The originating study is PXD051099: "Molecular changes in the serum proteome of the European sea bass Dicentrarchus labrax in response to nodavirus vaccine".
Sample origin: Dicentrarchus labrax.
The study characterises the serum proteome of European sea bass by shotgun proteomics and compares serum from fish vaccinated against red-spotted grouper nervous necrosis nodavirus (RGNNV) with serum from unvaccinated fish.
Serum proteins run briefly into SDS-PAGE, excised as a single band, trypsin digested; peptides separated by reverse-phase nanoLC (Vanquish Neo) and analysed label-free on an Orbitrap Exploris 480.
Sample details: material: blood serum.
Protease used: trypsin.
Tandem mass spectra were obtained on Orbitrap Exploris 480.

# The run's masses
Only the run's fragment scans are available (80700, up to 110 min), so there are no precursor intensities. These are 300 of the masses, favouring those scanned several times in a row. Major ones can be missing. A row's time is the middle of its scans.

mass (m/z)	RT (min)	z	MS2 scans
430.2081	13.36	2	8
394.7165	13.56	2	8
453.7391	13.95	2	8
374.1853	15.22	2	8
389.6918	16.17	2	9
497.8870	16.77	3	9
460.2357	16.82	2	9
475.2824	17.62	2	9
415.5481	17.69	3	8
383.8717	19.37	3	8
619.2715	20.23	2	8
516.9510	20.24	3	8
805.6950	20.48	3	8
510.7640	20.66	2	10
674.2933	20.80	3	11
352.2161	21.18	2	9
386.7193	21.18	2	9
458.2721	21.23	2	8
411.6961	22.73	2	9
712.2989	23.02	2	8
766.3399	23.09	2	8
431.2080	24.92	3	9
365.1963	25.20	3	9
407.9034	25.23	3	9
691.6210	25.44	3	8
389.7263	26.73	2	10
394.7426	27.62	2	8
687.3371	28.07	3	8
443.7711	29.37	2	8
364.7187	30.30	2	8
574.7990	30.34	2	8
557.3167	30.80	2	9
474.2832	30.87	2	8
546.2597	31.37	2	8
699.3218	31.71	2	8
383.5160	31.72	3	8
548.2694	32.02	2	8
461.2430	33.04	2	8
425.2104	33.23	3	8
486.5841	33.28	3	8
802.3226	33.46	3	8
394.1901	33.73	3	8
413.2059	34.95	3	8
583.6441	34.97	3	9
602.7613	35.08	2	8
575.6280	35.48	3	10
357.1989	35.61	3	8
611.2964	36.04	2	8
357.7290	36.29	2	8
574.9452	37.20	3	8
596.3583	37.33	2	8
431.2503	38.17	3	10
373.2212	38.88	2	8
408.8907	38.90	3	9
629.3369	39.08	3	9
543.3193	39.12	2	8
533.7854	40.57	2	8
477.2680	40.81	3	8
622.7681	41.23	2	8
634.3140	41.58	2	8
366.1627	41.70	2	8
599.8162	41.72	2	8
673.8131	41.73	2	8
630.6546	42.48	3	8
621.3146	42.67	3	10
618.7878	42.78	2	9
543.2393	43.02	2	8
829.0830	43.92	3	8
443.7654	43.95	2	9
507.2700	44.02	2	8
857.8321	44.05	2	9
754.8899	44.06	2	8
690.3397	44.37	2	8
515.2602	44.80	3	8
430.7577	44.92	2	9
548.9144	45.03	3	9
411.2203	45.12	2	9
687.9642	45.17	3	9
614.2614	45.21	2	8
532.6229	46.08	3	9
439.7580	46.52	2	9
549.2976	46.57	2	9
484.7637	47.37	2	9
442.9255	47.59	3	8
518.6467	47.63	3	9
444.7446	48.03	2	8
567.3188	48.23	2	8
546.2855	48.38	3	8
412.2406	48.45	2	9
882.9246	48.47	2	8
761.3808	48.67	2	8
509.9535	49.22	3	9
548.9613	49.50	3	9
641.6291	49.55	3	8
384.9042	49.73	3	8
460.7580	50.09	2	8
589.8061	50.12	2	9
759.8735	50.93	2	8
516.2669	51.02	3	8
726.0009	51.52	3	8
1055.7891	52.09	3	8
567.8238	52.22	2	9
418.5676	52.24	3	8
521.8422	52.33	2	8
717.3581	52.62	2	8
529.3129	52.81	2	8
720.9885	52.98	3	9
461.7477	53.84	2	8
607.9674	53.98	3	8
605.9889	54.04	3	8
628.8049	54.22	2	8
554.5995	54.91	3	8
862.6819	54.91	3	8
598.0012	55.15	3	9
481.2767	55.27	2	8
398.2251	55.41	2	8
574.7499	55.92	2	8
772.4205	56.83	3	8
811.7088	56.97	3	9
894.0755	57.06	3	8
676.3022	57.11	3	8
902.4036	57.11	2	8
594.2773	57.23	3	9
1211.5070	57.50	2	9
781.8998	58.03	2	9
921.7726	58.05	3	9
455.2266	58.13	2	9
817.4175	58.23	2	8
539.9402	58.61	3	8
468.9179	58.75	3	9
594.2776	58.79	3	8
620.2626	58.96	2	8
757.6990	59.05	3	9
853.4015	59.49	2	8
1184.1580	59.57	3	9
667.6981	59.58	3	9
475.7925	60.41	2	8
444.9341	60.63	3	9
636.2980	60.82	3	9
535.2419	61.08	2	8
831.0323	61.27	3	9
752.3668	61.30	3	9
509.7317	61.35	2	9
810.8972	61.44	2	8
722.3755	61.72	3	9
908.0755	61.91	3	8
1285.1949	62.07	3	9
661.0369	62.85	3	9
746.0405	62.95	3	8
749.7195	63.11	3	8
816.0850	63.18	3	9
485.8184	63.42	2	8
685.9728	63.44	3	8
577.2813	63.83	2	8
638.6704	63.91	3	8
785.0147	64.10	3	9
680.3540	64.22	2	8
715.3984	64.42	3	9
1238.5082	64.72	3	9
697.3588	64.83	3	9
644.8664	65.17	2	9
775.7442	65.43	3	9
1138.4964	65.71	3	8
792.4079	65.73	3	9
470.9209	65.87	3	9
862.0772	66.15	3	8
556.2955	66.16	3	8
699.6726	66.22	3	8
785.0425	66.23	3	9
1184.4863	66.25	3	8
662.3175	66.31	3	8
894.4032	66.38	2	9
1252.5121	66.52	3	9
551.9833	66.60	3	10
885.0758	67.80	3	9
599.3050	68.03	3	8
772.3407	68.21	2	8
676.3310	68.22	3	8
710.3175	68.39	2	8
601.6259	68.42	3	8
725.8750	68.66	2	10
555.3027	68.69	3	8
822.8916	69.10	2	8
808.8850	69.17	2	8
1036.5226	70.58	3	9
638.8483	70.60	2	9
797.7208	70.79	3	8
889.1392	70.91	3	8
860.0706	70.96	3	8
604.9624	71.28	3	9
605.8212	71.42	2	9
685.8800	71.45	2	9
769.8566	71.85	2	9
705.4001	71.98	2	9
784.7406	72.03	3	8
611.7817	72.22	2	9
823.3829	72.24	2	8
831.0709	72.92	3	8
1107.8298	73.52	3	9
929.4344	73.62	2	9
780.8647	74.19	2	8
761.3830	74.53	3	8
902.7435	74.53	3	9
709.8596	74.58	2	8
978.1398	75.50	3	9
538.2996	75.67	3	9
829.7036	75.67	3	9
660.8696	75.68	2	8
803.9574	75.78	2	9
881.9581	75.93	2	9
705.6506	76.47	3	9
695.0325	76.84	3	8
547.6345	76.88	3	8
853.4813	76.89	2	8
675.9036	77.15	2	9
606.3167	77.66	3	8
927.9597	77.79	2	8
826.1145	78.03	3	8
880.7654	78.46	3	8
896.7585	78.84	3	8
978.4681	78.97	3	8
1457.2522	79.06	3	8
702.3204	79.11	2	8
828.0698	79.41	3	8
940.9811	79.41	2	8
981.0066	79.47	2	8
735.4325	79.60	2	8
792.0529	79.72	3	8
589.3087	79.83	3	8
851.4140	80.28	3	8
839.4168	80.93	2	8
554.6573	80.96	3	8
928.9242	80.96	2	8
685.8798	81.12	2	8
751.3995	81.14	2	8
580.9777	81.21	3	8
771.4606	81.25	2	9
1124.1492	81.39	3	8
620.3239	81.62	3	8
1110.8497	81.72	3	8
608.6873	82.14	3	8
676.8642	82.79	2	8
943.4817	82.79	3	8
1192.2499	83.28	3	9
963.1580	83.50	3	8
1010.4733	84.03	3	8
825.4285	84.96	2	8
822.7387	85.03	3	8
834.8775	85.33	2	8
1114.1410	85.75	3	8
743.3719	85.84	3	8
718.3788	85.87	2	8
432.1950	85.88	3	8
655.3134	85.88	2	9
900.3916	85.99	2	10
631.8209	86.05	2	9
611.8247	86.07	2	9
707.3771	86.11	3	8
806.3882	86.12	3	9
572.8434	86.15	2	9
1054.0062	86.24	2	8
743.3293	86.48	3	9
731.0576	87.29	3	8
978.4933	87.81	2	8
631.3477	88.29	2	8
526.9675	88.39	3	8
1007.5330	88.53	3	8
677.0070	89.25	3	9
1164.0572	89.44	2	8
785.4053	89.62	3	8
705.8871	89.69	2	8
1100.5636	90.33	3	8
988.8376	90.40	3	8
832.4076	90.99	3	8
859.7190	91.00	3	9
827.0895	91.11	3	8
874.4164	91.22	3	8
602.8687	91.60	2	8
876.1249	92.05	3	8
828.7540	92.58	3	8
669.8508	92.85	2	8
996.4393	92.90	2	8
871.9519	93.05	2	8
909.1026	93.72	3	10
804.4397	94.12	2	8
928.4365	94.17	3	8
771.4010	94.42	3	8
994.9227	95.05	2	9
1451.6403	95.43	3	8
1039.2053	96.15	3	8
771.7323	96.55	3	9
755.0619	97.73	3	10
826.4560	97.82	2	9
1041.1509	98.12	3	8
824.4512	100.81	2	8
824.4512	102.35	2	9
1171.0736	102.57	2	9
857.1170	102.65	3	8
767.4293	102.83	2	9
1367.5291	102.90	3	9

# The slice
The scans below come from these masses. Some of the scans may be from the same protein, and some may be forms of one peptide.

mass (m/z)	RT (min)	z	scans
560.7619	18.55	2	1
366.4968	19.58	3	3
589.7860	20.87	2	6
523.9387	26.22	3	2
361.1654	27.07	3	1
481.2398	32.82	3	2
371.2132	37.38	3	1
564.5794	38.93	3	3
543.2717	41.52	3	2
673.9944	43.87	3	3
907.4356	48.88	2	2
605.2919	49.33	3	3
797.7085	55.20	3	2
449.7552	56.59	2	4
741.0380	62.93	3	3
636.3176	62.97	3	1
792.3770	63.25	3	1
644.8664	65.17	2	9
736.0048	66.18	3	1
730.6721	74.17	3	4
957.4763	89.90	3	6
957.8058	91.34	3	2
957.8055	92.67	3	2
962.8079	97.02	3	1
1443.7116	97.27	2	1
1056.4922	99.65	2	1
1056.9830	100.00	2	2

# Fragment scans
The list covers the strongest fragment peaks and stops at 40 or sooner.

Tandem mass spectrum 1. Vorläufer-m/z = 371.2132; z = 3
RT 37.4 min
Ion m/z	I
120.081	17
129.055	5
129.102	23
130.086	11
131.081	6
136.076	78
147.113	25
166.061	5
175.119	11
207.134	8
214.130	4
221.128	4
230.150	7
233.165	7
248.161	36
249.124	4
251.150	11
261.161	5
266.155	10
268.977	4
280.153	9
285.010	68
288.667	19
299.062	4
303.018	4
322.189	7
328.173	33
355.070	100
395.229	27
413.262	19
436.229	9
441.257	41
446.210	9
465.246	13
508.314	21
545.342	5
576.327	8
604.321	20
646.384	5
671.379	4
Putative peptide: GRNLYLFTK
Certainty: 99%
Alternatives: nothing close
Peak annotations: imm(F) 120.081, y1-H2O 129.102, y1-NH3 130.086, imm(Y) 136.076, y1 147.113, b2 214.130, internal FT-CO 221.128, y2-H2O 230.150, internal LF-CO 233.165, y2 248.161, internal FT 249.124, internal LF 261.161, b3 328.173, y3 395.229, a4 413.262, b4 441.257, y4 508.314, a5 576.327, b5 604.321, y5 671.379

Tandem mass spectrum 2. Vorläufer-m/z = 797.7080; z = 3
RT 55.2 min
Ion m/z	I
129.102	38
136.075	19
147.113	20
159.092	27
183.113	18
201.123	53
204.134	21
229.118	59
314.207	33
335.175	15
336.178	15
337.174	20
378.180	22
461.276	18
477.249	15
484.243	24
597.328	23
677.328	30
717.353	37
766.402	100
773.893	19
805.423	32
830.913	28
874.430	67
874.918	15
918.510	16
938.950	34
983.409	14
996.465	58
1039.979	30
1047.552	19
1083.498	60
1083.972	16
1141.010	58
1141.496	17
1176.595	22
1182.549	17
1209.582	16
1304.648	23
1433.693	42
Putative peptide: HLVTC[Carbamidomethyl]PDC[Carbamidomethyl]LLWTDDSVM[Oxidation]KGK
Certainty: 90%
Alternatives: nothing close
Peak annotations: y1-H2O 129.102, y1 147.113, imm(W) 159.092, y2 204.134, b8 983.409, y9 996.465, y10 1182.549, b10 1209.582
Looks chimeric with: IDSSDESNIEQEEIKAEVC[Carbamidomethyl]AK (3+), giving b2 229.118, y3 378.180, y4 477.249, y6 677.328, y7 805.423, y8 918.510, y9 1047.552, y10 1176.595, y11 1304.648, y12 1433.693

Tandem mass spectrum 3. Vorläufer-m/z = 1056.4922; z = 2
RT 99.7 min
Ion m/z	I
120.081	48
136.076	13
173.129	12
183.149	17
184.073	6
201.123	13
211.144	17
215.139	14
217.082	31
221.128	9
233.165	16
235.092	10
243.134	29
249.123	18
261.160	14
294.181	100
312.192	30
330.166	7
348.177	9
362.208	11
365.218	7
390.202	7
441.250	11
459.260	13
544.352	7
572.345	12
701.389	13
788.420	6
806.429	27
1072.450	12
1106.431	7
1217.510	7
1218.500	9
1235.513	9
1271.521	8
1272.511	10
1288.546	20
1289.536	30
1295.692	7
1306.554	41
Putative peptide: SILGNDNQDDYAPLTFLES
Certainty: 90%
Alternatives: nothing close
Peak annotations: imm(F) 120.081, imm(Y) 136.076, a2 173.129, internal PL-CO 183.149, b2 201.123, internal PL 211.144, internal LT 215.139, y2-H2O 217.082, internal TF-CO 221.128, internal FL-CO 233.165, y2 235.092, internal LE 243.134, internal TF 249.123, internal FL 261.160, internal PLT-H2O 294.181, internal PLT 312.192, y3-H2O 330.166, y3 348.177, internal LTF 362.208, internal FLE 390.202, internal PLTF 459.260, internal PLTFL 572.345, internal PLTFLE 701.389, y7-H2O 788.420, y7 806.429, b10 1072.450, b11-H2O 1217.510, b11-NH3 1218.500, b11 1235.513, b12-H2O 1288.546, b12-NH3 1289.536, b12 1306.554

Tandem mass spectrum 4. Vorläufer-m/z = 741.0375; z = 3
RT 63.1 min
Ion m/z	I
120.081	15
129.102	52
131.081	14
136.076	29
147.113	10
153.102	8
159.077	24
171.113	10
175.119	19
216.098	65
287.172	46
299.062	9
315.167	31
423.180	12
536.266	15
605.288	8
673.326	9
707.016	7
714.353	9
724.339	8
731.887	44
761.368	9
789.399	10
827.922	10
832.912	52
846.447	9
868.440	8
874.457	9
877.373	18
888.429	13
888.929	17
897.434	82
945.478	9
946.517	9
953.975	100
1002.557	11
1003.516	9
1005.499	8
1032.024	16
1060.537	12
Putative peptide: TGGVIESDGTSRDFHINLFR
Certainty: 99%
Alternatives: nothing close
Peak annotations: imm(F) 120.081, a2 131.081, b2 159.077, y1 175.119, b3 216.098, a4 287.172, b4 315.167, y12^2+ 731.887, y13^2+ 789.399, y14^2+ 832.912, y15-H2O^2+ 888.429, y15-NH3^2+ 888.929, y15^2+ 897.434, y16^2+ 953.975, y17^2+ 1003.516, y18^2+ 1032.024, y19^2+ 1060.537

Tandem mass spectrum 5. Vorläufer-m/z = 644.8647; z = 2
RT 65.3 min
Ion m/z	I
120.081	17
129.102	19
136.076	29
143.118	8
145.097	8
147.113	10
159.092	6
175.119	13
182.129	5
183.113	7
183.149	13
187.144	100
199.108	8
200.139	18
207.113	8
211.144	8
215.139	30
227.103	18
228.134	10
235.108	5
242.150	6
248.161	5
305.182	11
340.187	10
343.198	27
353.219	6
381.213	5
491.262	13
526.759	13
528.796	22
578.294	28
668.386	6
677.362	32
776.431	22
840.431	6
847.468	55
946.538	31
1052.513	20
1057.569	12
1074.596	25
Putative peptide: TIQVAVVSWGTK
Certainty: 99%
Alternatives: nothing close
Peak annotations: y1-H2O 129.102, y1 147.113, imm(W) 159.092, a2 187.144, internal QV-CO 200.139, b2 215.139, internal QV 228.134, internal IQ 242.150, y2 248.161, y3 305.182, b3 343.198, y4 491.262, y10-H2O^2+ 528.796, y5 578.294, y6 677.362, y7 776.431, y8 847.468, y9 946.538, y10-NH3 1057.569, y10 1074.596

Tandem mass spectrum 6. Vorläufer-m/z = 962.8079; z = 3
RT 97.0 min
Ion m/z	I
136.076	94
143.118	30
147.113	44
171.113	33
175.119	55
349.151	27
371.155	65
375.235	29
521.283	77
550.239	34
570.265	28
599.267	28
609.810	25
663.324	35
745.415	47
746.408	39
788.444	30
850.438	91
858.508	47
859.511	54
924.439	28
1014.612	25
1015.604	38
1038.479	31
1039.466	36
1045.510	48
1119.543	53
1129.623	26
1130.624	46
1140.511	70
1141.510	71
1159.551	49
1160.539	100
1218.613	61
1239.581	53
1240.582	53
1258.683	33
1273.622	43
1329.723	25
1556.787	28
Putative peptide: no confident match

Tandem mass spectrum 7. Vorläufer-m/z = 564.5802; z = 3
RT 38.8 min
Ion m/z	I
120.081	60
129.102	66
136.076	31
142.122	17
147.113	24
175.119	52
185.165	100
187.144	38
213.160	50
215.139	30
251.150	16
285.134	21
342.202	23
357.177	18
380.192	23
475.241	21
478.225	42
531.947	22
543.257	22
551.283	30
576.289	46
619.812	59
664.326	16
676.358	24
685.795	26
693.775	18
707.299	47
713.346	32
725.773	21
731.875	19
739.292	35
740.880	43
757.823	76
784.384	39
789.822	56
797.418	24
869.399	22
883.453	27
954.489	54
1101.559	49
Putative peptide: no peptide assigned

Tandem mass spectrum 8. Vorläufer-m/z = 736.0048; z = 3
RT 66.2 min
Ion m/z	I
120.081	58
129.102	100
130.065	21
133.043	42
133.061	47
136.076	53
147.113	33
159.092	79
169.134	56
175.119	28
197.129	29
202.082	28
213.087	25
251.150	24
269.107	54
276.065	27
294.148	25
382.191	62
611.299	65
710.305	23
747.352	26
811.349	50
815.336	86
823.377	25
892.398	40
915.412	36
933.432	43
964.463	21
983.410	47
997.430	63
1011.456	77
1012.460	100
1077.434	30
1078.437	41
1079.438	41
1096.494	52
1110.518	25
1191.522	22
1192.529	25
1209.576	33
Against scan 2, the neutral mass is about 185.11 Da lighter. Shared peaks include scan 2's b8, b10 and y1. Moved by the same mass: that scan's y9 to 811.349 (y7 here), y10 to 997.430 (y8 here).
Putative peptide: HLVTC[Carbamidomethyl]PDC[Carbamidomethyl]LLWTDDSVM[Oxidation]K
Certainty: 99%
Alternatives: nothing close
Peak annotations: y1-H2O 129.102, imm(C(cam)) 133.043, y1 147.113, imm(W) 159.092, b2 251.150, y2 294.148, b5 611.299, y6 710.305, y7-CH4SO 747.352, y7 811.349, b7 823.377, y8-CH4SO 933.432, b8 983.410, y8 997.430, b9 1096.494, y9 1110.518, b10 1209.576

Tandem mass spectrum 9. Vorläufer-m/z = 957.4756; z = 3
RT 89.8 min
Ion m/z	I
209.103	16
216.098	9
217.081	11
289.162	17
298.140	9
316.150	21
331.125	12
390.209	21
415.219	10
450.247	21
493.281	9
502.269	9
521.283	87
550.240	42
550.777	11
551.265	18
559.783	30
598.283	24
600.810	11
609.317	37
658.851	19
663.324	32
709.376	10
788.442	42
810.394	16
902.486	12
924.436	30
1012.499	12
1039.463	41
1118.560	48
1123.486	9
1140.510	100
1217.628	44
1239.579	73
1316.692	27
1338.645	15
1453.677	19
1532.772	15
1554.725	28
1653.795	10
Putative peptide: HALQAPGINTDVVTDVVTDNFLC[Carbamidomethyl]TGGR
Certainty: 99%
Alternatives: nothing close
Peak annotations: b2 209.103, internal NT 216.098, internal TD 217.081, y3 289.162, internal TDV-H2O 298.140, internal TDV 316.150, internal NTD 331.125, y4 390.209, internal TDVV 415.219, b4 450.247, b10^2+ 502.269, b5 521.283, y5 550.240, b11-H2O^2+ 550.777, b11-NH3^2+ 551.265, b11^2+ 559.783, internal PGINTD 598.283, b12-NH3^2+ 600.810, b12^2+ 609.317, b13^2+ 658.851, y6 663.324, b14^2+ 709.376, b8 788.442, y7 810.394, b9 902.486, y8 924.436, y9 1039.463, b11 1118.560, y10-NH3 1123.486, y10 1140.510, b12 1217.628, y11 1239.579, b13 1316.692, y12 1338.645, y13 1453.677, b15 1532.772, y14 1554.725, y15 1653.795

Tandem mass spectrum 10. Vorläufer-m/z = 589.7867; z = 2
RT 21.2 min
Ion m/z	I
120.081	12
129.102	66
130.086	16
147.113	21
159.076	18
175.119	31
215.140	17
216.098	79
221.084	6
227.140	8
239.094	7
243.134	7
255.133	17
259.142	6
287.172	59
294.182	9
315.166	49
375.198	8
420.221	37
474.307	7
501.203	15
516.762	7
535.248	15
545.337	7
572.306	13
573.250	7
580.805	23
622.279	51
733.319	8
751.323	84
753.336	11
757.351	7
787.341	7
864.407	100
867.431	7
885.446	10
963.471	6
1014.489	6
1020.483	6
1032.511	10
Against scan 4, the neutral mass is about 1042.53 Da lighter. Recurring here: that scan's b2, b3, b4 and y1.
Putative peptide: TGGVIESDGTSR
Certainty: 99%
Alternatives: nothing close
Peak annotations: b2 159.076, y1 175.119, internal IE-CO 215.140, b3 216.098, internal IE 243.134, a4 287.172, b4 315.166, y4 420.221, y5 535.248, y6 622.279, y7 751.323, y8 864.407, y9 963.471

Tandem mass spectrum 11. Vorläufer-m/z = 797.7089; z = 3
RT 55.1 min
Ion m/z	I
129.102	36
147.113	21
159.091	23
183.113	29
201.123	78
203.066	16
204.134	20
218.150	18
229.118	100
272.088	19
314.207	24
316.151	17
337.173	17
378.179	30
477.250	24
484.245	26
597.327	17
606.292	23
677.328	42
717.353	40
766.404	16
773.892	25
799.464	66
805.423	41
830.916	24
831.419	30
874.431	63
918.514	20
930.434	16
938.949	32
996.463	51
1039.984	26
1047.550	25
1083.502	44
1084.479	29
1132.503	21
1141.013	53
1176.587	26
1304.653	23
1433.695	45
The same precursor as scan 2 and at about the same time. Shared peaks include that scan's y1, y2 and y9.
Putative peptide: HLVTC[Carbamidomethyl]PDC[Carbamidomethyl]LLWTDDSVM[Oxidation]KGK
Certainty: 60%
Alternatives: none of these, 40%
Peak annotations: y1-H2O 129.102, y1 147.113, imm(W) 159.091, y2 204.134, y8-CH4SO 831.419, y9 996.463
Looks chimeric with: IDSSDESNIEQEEIKAEVC[Carbamidomethyl]AK (3+), giving y2 218.150, b2 229.118, b3 316.151, y3 378.179, y4 477.250, y5 606.292, y6 677.328, y7 805.423, y8 918.514, y9 1047.550, y10 1176.587, y11 1304.653, y12 1433.695

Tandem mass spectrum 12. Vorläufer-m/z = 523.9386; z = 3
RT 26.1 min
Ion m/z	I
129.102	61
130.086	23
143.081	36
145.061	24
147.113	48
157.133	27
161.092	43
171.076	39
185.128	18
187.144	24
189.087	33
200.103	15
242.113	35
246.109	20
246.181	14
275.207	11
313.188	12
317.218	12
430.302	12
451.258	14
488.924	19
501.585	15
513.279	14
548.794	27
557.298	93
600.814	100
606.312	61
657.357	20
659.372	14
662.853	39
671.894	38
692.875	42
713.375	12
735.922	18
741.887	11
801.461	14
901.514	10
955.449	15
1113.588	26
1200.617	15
Putative peptide: SGTLDASHLEHFKK
Certainty: 99%
Alternatives: nothing close
Peak annotations: y1-H2O 129.102, y1-NH3 130.086, b2 145.061, y1 147.113, b3 246.109, y2 275.207, y8^2+ 513.279, y9^2+ 548.794, y10^2+ 606.312, y11^2+ 662.853, y12^2+ 713.375, y13^2+ 741.887, y6 801.461

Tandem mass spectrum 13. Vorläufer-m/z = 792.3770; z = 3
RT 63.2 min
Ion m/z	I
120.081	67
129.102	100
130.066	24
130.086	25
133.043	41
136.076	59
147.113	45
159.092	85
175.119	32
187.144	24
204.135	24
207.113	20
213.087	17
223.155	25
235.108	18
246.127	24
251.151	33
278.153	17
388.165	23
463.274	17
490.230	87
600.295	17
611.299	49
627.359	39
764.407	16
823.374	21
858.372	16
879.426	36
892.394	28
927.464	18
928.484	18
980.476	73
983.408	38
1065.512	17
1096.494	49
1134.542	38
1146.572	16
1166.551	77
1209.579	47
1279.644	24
Compared with scan 2, the neutral mass is about 15.99 Da lighter. Recurring here: that scan's b8, b10, y1 and y2. Shifted by that mass: scan 2's y9 to 980.476, y10 to 1166.551.
Putative peptide: HLVTC[Carbamidomethyl]PDC[Carbamidomethyl]LLWTDDSVMKGK
Certainty: 99%
Alternatives: nothing close
Peak annotations: y1-H2O 129.102, y1-NH3 130.086, imm(C(cam)) 133.043, y1 147.113, imm(W) 159.092, y2 204.135, internal PD 213.087, a2 223.155, b2 251.151, y4 463.274, b5 611.299, y7 764.407, b7 823.374, y8 879.426, y9 980.476, b8 983.408, b9 1096.494, y10 1166.551, b10 1209.579, y11 1279.644

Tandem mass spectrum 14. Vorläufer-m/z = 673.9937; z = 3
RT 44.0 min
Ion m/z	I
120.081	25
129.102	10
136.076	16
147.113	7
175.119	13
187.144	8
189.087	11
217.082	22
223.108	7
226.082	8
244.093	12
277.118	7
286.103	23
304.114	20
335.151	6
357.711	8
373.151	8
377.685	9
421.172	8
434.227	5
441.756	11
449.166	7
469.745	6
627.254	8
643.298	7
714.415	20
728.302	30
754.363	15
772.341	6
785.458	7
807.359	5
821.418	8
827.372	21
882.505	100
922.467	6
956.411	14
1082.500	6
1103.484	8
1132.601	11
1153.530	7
Putative peptide: TPFRDHIAC[Carbamidomethyl]TGDGGGALFK
Certainty: 90%
Alternatives: nothing close
Peak annotations: imm(F) 120.081, y1-H2O 129.102, y1 147.113, b6^2+ 377.685, b7^2+ 434.227, b8^2+ 469.745, b6 754.363, b16^2+ 807.359, y9 821.418, y10 922.467, y11 1082.500, y12 1153.530
Looks chimeric with: ENFEVTYEC[Carbamidomethyl]R (2+), giving y1 175.119, b2 244.093, y2 335.151, y4 627.254, y5 728.302, y6 827.372, y7 956.411, y8 1103.484

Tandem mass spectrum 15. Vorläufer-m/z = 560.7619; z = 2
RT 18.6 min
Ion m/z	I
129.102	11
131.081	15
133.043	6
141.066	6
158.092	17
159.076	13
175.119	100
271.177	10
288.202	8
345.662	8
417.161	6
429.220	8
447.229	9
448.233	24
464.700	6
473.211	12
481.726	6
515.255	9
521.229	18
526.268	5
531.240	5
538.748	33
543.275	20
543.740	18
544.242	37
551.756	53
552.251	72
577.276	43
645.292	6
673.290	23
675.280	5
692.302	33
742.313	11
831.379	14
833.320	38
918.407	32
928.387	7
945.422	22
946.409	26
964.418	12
Putative peptide: GTNRDEC[Carbamidomethyl]IR
Certainty: 99%
Alternatives: nothing close
Peak annotations: a2 131.081, imm(C(cam)) 133.043, b2-H2O 141.066, y1-NH3 158.092, b2 159.076, y1 175.119, y2-NH3 271.177, y2 288.202, b7^2+ 417.161, b4 429.220, y3 448.233, b8-H2O^2+ 464.700, y7-NH3^2+ 473.211, y7^2+ 481.726, b5 544.242, precursor-H2O^2+ 551.756, precursor-NH3^2+ 552.251, y4 577.276, a6 645.292, b6 673.290, y5-NH3 675.280, y5 692.302, y6-NH3 831.379, b7 833.320, a8 918.407, b8-H2O 928.387, y7-NH3 945.422, b8 946.409

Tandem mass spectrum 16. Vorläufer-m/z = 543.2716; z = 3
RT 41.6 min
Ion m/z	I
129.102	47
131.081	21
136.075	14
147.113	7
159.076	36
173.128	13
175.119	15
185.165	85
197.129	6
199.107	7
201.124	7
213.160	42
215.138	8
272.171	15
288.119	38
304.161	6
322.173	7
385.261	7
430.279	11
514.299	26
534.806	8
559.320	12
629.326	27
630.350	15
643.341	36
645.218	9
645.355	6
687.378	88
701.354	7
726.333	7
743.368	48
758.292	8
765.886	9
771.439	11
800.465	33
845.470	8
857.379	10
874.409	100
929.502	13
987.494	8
Putative peptide: PEC[Carbamidomethyl]EELVKPLEER
Certainty: 90%
Alternatives: nothing close
Peak annotations: y1 175.119, a2 199.107, y2 304.161, y5^2+ 322.173, y5 643.341, b5 645.218, y11^2+ 701.354, b6 758.292, y12^2+ 765.886, y6 771.439, b7 857.379

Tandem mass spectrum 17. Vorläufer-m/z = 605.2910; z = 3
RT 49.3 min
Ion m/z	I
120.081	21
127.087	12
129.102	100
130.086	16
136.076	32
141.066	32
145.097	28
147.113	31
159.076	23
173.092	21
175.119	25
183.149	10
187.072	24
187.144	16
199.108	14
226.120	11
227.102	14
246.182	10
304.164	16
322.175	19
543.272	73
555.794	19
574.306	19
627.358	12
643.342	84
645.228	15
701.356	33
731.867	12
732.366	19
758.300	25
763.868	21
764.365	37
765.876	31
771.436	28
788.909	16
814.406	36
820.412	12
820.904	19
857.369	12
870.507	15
Relative to scan 16, this peptide measures about 186.06 Da heavier. Shared peaks include scan 16's y1, y2, y5, y5^2+, y6, y11^2+ and y12^2+.
Putative peptide: ADPEC[Carbamidomethyl]EELVKPLEER
Certainty: 99%
Alternatives: nothing close
Peak annotations: a2 159.076, y1 175.119, b2 187.072, y2 304.164, y5^2+ 322.175, y13^3+ 543.272, y5 643.342, y11^2+ 701.356, internal PEC[Carbamidomethyl]EEL 758.300, y12^2+ 765.876, y6 771.436, y13^2+ 814.406, y7 870.507

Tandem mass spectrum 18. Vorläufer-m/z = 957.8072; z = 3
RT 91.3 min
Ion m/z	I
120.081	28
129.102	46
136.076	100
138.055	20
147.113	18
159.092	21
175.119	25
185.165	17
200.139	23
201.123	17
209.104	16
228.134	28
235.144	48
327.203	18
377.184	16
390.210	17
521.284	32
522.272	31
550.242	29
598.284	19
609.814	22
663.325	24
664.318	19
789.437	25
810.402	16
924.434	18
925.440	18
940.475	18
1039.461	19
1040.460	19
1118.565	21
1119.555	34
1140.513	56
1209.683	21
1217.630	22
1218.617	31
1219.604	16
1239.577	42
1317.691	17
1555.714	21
Putative peptide: HALQAPGINTDVVTDVVTDNFLC[Carbamidomethyl]TGGR isolated at M+1
Certainty: 40%
Alternatives: HALQ[Deamidated]APGINTDVVTDVVTDNFLC[Carbamidomethyl]TGGR, 35%; HALQAPGIN[Deamidated]TDVVTDVVTDNFLC[Carbamidomethyl]TGGR, 10%; none of these, 15%
Peak annotations for the leading candidate: imm(F) 120.081, y1 175.119, b2 209.104, y4 390.210, b5 521.284, y5 550.242, internal PGINTD 598.284, y6 663.325, y7 810.402, y8 924.434, y17-H2O^2+ 925.440, y9 1039.461, y9 M+1 1040.460, b11 1118.565, y10 1140.513, b12 1217.630, y11 1239.577

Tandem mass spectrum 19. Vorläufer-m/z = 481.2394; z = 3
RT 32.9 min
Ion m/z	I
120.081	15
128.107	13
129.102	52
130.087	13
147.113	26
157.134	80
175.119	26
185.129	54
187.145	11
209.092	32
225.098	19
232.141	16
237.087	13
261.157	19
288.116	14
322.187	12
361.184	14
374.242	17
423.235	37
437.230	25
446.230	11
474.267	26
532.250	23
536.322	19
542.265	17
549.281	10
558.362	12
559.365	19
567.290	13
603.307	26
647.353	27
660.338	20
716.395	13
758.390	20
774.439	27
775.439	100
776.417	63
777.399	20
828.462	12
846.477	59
Putative peptide: SGTLDASHLEHFK
Certainty: 60%
Alternatives: none of these, 40%
Peak annotations: imm(F) 120.081, y1-H2O 129.102, y1-NH3 130.087, y1 147.113, y9^2+ 542.265

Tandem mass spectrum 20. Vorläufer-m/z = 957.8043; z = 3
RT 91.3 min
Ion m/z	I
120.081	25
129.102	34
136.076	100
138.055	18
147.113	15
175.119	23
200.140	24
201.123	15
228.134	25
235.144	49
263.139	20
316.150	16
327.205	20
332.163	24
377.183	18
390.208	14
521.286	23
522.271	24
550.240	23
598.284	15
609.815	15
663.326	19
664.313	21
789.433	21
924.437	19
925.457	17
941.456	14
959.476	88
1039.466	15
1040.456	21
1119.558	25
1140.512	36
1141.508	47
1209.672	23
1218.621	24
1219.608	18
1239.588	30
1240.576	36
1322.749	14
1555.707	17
Against scan 9, the neutral mass is about 0.99 Da heavier. Recurring here: scan 9's y4, y5, y6, y8, y9, y10 and y11. Shifted by that mass, divided by the ion's charge: scan 9's b5 to 522.271, b8 to 789.433, b11 to 1119.558, b12 to 1218.621, b12^2+ to 609.815.
Putative peptide: HALQ[Deamidated]APGINTDVVTDVVTDNFLC[Carbamidomethyl]TGGR
Certainty: 65%
Alternatives: HALQAPGIN[Deamidated]TDVVTDVVTDNFLC[Carbamidomethyl]TGGR, 10%; none of these, 25%
Peak annotations for the leading candidate: imm(F) 120.081, y1 175.119, internal TDV 316.150, y6^2+ 332.163, y4 390.208, b5 522.271, y5 550.240, internal PGINTD 598.284, b12^2+ 609.815, y6 663.326, b8 789.433, y8 924.437, y17-H2O^2+ 925.457, y9 1039.466, b11 1119.558, y10 1140.512, y10 M+1 1141.508, b12 1218.621, y11 1239.588

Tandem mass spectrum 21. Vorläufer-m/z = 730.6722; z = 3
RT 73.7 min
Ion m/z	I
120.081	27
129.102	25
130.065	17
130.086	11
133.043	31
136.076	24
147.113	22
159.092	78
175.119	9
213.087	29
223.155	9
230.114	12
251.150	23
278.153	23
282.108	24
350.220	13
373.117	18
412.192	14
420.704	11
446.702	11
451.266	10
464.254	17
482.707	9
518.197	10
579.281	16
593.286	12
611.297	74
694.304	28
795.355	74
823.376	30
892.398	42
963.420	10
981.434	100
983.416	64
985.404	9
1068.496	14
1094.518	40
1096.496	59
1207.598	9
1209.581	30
Against scan 8, the neutral mass is about 16.00 Da lighter. Recurring here: scan 8's b2, b5, b7, b8, b9, b10 and y1. Moved by the same mass: scan 8's y2 to 278.153, y6 to 694.304, y7 to 795.355, y8 to 981.434, y9 to 1094.518.
Putative peptide: HLVTC[Carbamidomethyl]PDC[Carbamidomethyl]LLWTDDSVMK
Certainty: 99%
Alternatives: nothing close
Peak annotations: y1-H2O 129.102, y1-NH3 130.086, imm(C(cam)) 133.043, y1 147.113, imm(W) 159.092, internal PD 213.087, a2 223.155, b2 251.150, y2 278.153, b3 350.220, internal C[Carbamidomethyl]PD 373.117, b7^2+ 412.192, b4 451.266, y4 464.254, y8-NH3^2+ 482.707, y5 579.281, b5-H2O 593.286, b5 611.297, y6 694.304, y7 795.355, b7 823.376, y8-H2O 963.420, y8 981.434, b8 983.416, a9 1068.496, y9 1094.518, b9 1096.496, y10 1207.598, b10 1209.581

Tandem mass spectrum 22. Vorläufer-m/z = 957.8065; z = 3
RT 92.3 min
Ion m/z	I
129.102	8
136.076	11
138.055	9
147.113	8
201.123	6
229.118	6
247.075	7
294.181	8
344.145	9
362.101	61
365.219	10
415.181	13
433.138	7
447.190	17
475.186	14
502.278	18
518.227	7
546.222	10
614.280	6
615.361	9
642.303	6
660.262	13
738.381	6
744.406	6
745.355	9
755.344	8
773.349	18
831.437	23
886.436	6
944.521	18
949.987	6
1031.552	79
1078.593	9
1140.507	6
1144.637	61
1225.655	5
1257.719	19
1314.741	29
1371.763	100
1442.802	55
Putative peptide: HALQAPGINTDVVTDVVTDNFLC[Carbamidomethyl]TGGR isolated at M+1
Certainty: 35%
Alternatives: none of these, 65%
Peak annotations: b10^2+ 502.278, y10 1140.507

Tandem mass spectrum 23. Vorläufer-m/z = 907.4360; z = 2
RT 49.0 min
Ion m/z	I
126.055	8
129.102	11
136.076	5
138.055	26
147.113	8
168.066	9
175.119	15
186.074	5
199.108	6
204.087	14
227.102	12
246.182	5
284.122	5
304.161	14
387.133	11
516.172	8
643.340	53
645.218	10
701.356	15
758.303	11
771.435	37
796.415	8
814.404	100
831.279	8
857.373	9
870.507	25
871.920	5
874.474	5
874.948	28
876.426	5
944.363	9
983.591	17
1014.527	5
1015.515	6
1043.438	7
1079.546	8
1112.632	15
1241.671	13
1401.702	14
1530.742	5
Same neutral mass as scan 17, in a different charge state and at about the same time. The peaks in common include scan 17's y1, y2, y5, y6, y7, y11^2+ and y13^2+.
Putative peptide: ADPEC[Carbamidomethyl]EELVKPLEER
Certainty: 99%
Alternatives: nothing close
Peak annotations: y1 175.119, internal PE-CO 199.108, internal PE 227.102, b3 284.122, y2 304.161, internal PEC[Carbamidomethyl] 387.133, internal PEC[Carbamidomethyl]E 516.172, y5 643.340, internal PEC[Carbamidomethyl]EE 645.218, y11^2+ 701.356, internal PEC[Carbamidomethyl]EEL 758.303, y6 771.435, y13^2+ 814.404, b7 831.279, y7 870.507, y14^2+ 871.920, b8 944.363, y8 983.591, b9 1043.438, y9 1112.632, y10 1241.671, y11 1401.702, y12 1530.742

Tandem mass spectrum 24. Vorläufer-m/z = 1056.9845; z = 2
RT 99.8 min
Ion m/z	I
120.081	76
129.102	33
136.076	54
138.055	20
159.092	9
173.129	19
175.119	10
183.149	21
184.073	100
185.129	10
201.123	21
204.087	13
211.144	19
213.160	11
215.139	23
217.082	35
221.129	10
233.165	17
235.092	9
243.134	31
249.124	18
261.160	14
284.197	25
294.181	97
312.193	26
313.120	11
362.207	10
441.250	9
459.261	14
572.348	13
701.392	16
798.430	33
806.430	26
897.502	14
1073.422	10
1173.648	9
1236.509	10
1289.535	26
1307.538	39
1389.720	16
Putative peptide: SILGN[Deamidated]DNQDDYAPLTFLES
Certainty: 35%
Alternatives: SILGNDN[Deamidated]QDDYAPLTFLES, 30%; SILGNDNQ[Deamidated]DDYAPLTFLES, 20%; none of these, 15%
Peak annotations for the leading candidate: imm(F) 120.081, imm(Y) 136.076, a2 173.129, b2 201.123, y2-H2O 217.082, y2 235.092, internal ILG 284.197, internal PLT-H2O 294.181, internal PLT 312.193, internal LTF 362.207, internal PLTF 459.261, internal PLTFL 572.348, y7 806.430, b11 1236.509, b12-H2O 1289.535, b12 1307.538

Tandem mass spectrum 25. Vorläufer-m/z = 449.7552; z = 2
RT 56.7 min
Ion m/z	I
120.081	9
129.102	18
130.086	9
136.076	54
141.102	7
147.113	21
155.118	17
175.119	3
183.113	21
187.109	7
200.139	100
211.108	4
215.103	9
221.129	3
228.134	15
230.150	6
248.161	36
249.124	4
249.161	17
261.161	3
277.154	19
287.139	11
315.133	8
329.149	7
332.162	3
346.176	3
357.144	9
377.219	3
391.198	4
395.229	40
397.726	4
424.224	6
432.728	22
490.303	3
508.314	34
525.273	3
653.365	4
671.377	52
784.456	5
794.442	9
Relative to scan 1, the neutral mass is about 213.12 Da lighter. Recurring here: that scan's y1, y2, y3, y4 and y5. Moved by the same mass: scan 1's b4 to 228.134 (b2 here), b5 to 391.198 (b3 here).
Putative peptide: NLYLFTK
Certainty: 99%
Alternatives: nothing close
Peak annotations: imm(F) 120.081, y1-H2O 129.102, y1-NH3 130.086, imm(Y) 136.076, y1 147.113, a2 200.139, b2-NH3 211.108, internal FT-CO 221.129, b2 228.134, y2-H2O 230.150, y2 248.161, internal FT 249.124, internal LY-CO 249.161, internal LF 261.161, internal LY 277.154, y3-H2O 377.219, b3 391.198, y3 395.229, internal YLF 424.224, y4-H2O 490.303, y4 508.314, internal YLFT 525.273, y5-H2O 653.365, y5 671.377, y6 784.456

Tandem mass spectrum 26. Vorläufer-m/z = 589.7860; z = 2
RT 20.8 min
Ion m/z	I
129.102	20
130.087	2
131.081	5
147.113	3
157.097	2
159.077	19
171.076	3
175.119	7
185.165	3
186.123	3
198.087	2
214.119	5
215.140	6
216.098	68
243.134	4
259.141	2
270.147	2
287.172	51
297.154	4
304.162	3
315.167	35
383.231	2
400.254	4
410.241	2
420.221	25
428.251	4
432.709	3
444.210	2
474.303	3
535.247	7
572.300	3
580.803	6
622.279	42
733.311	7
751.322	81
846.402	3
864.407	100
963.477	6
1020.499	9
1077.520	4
The same precursor as scan 10 and at about the same time. Recurring here: that scan's b4, y1, y4, y5, y6, y7, y8 and y9.
Putative peptide: TGGVIESDGTSR
Certainty: 99%
Alternatives: nothing close
Peak annotations: internal GV-CO 129.102, a2 131.081, internal GV 157.097, b2 159.077, y1 175.119, b3-H2O 198.087, internal GGV 214.119, internal IE-CO 215.140, b3 216.098, internal IE 243.134, a4 287.172, b4-H2O 297.154, b4 315.167, a5 400.254, b5-H2O 410.241, y4 420.221, b5 428.251, y8^2+ 432.709, y5 535.247, y6 622.279, y7-H2O 733.311, y7 751.322, y8-H2O 846.402, y8 864.407, y9 963.477, y10 1020.499, y11 1077.520

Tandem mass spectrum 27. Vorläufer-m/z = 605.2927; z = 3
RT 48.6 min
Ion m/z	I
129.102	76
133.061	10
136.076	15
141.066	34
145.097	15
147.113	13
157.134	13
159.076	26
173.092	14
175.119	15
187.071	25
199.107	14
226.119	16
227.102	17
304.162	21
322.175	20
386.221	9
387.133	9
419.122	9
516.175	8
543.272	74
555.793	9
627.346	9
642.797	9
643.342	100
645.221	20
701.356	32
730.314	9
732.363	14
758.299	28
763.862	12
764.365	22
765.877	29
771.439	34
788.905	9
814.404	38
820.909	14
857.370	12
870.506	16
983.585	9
The same neutral mass as scan 23, in a different charge state and at about the same time. The peaks in common include that scan's y1, y2, y5, y6, y7, y8, y11^2+ and y13^2+.
Putative peptide: ADPEC[Carbamidomethyl]EELVKPLEER
Certainty: 99%
Alternatives: nothing close
Peak annotations: a2 159.076, y1 175.119, b2 187.071, internal PE-CO 199.107, internal PE 227.102, y2 304.162, y5^2+ 322.175, y6^2+ 386.221, internal PEC[Carbamidomethyl] 387.133, internal EC[Carbamidomethyl]E 419.122, internal PEC[Carbamidomethyl]E 516.175, y13^3+ 543.272, y5 643.342, internal PEC[Carbamidomethyl]EE 645.221, y11^2+ 701.356, internal PEC[Carbamidomethyl]EEL 758.299, y12^2+ 765.877, y6 771.439, y13^2+ 814.404, y7 870.506, y8 983.585

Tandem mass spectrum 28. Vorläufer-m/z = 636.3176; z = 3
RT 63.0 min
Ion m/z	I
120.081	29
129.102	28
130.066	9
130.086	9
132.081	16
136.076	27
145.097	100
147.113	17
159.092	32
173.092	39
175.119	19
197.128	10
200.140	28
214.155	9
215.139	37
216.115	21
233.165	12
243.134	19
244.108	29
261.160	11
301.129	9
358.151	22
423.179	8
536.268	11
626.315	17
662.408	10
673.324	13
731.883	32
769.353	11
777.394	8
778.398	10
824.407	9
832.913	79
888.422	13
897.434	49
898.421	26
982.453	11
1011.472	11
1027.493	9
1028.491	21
Relative to scan 4, this peptide measures about 314.16 Da lighter. The peaks in common include scan 4's y1, y12^2+, y14^2+ and y15^2+.
Putative peptide: IESDGTSRDFHINLFR
Certainty: 90%
Alternatives: nothing close
Peak annotations: imm(F) 120.081, y1 175.119, a2 215.139, b2 243.134, y12^2+ 731.883, y14-NH3^2+ 824.407, y14^2+ 832.913, y15-H2O^2+ 888.422, y15^2+ 897.434

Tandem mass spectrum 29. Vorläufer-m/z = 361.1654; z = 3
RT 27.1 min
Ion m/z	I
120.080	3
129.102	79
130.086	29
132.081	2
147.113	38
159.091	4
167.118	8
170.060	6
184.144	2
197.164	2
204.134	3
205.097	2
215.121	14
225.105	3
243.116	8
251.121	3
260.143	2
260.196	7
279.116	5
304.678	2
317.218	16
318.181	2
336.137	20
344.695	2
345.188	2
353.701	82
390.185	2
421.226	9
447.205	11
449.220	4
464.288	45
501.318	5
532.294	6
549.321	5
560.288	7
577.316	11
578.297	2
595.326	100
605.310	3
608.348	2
Putative peptide: WADKMMDGK
Certainty: 90%
Alternatives: nothing close
Peak annotations: y1-H2O 129.102, y1-NH3 130.086, y1 147.113, imm(W) 159.091, y2 204.134

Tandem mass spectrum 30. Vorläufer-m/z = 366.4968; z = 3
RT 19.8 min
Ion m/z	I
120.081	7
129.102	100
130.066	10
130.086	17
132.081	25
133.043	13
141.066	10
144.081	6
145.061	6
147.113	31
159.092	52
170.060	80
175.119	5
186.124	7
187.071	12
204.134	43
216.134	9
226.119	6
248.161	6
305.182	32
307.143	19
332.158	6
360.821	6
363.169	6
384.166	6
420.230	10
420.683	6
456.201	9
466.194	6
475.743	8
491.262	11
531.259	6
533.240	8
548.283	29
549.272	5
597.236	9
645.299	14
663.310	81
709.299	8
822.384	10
Putative peptide: WADKMM[Oxidation]DGK
Certainty: 90%
Alternatives: WADKM[Oxidation]MDGK, 10%
Peak annotations for the leading candidate: y1-H2O 129.102, y1-NH3 130.086, y1 147.113, imm(W) 159.092, y2-H2O 186.124, y2 204.134, precursor-NH3^3+ 360.821, y6^2+ 363.169, y7^2+ 420.683, y8^2+ 456.201, y4 466.194, y5-CH4SO 533.240, y5 597.236
Looks chimeric with: GSKLC[Carbamidomethyl]ELC[Carbamidomethyl]K (3+), giving b2 145.061, y2 307.143, y3 420.230, y4 549.272, y5 709.299, y6 822.384

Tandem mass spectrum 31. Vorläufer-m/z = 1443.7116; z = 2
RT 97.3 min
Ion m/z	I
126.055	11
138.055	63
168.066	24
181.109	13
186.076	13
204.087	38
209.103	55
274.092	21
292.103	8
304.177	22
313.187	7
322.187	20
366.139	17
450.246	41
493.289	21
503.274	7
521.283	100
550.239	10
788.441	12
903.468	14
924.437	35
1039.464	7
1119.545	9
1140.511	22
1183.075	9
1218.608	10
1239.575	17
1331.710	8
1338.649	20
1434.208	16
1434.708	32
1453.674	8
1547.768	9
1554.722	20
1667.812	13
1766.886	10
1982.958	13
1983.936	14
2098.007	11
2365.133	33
Putative peptide: no confident match

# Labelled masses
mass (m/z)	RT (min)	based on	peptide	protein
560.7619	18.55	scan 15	GTNRDEC[Carbamidomethyl]IR	C3/C5 convertase (A0A8C4EH92)
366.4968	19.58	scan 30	WADKMM[Oxidation]DGK (site uncertain)	Apolipoprotein M (A0A8P4KDX2)
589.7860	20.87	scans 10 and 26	TGGVIESDGTSR	C3/C5 convertase (A0A8C4EH92)
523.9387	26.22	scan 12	SGTLDASHLEHFKK	Apolipoprotein M (A0A8P4KDX2)
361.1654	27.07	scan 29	WADKMMDGK	Apolipoprotein M (A0A8P4KDX2)
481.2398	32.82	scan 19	SGTLDASHLEHFK (uncertain)	Apolipoprotein M (A0A8P4KDX2), if the peptide is right
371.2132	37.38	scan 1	GRNLYLFTK	Apolipoprotein M (A0A8P4KDX2)
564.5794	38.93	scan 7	unknown	-
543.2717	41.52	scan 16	PEC[Carbamidomethyl]EELVKPLEER	Apolipoprotein M (A0A8P4KDX2)
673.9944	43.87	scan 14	TPFRDHIAC[Carbamidomethyl]TGDGGGALFK	C3/C5 convertase (A0A8C4EH92)
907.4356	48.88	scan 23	ADPEC[Carbamidomethyl]EELVKPLEER	Apolipoprotein M (A0A8P4KDX2)
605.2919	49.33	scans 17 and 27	ADPEC[Carbamidomethyl]EELVKPLEER	Apolipoprotein M (A0A8P4KDX2)
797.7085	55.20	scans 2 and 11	HLVTC[Carbamidomethyl]PDC[Carbamidomethyl]LLWTDDSVM[Oxidation]KGK	Apolipoprotein M (A0A8P4KDX2)
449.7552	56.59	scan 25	NLYLFTK	Apolipoprotein M (A0A8P4KDX2)
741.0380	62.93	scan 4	TGGVIESDGTSRDFHINLFR	C3/C5 convertase (A0A8C4EH92)
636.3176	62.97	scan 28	IESDGTSRDFHINLFR	C3/C5 convertase (A0A8C4EH92)
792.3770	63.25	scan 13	HLVTC[Carbamidomethyl]PDC[Carbamidomethyl]LLWTDDSVMKGK	Apolipoprotein M (A0A8P4KDX2)
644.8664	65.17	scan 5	TIQVAVVSWGTK	C3/C5 convertase (A0A8C4EH92)
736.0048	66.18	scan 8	HLVTC[Carbamidomethyl]PDC[Carbamidomethyl]LLWTDDSVM[Oxidation]K	Apolipoprotein M (A0A8P4KDX2)
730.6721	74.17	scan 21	HLVTC[Carbamidomethyl]PDC[Carbamidomethyl]LLWTDDSVMK	Apolipoprotein M (A0A8P4KDX2)
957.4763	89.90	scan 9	HALQAPGINTDVVTDVVTDNFLC[Carbamidomethyl]TGGR	C3/C5 convertase (A0A8C4EH92)
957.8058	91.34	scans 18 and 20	HALQ[Deamidated]APGINTDVVTDVVTDNFLC[Carbamidomethyl]TGGR (uncertain)	C3/C5 convertase (A0A8C4EH92), if the peptide is right
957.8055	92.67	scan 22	HALQAPGINTDVVTDVVTDNFLC[Carbamidomethyl]TGGR isolated at M+1 (only a guess)	C3/C5 convertase (A0A8C4EH92), if the peptide is right
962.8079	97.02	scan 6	unknown	-
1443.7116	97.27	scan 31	unknown	-
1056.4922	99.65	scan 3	SILGNDNQDDYAPLTFLES	C3/C5 convertase (A0A8C4EH92)
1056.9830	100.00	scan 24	SILGN[Deamidated]DNQDDYAPLTFLES (site uncertain)	C3/C5 convertase (A0A8C4EH92)

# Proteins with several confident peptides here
- Scans 1, 2, 8, 12, 13, 16, 17, 21, 23, 25, 27, 29 and 30: 8 peptides of Apolipoprotein M (A0A8P4KDX2). These scans cover residues 5-19, 65-73, 105-124 and 131-153 of its 184 residues. Scans 11 and 19 may belong here too.
- Scans 3, 4, 5, 9, 10, 14, 15, 18, 24, 26 and 28: 8 peptides of C3/C5 convertase (LOC127363596, A0A8C4EH92). These scans cover residues 655-709, 715-726, 731-750 and 757-775 of its 775 residues. Scans 20 and 22 may belong here too.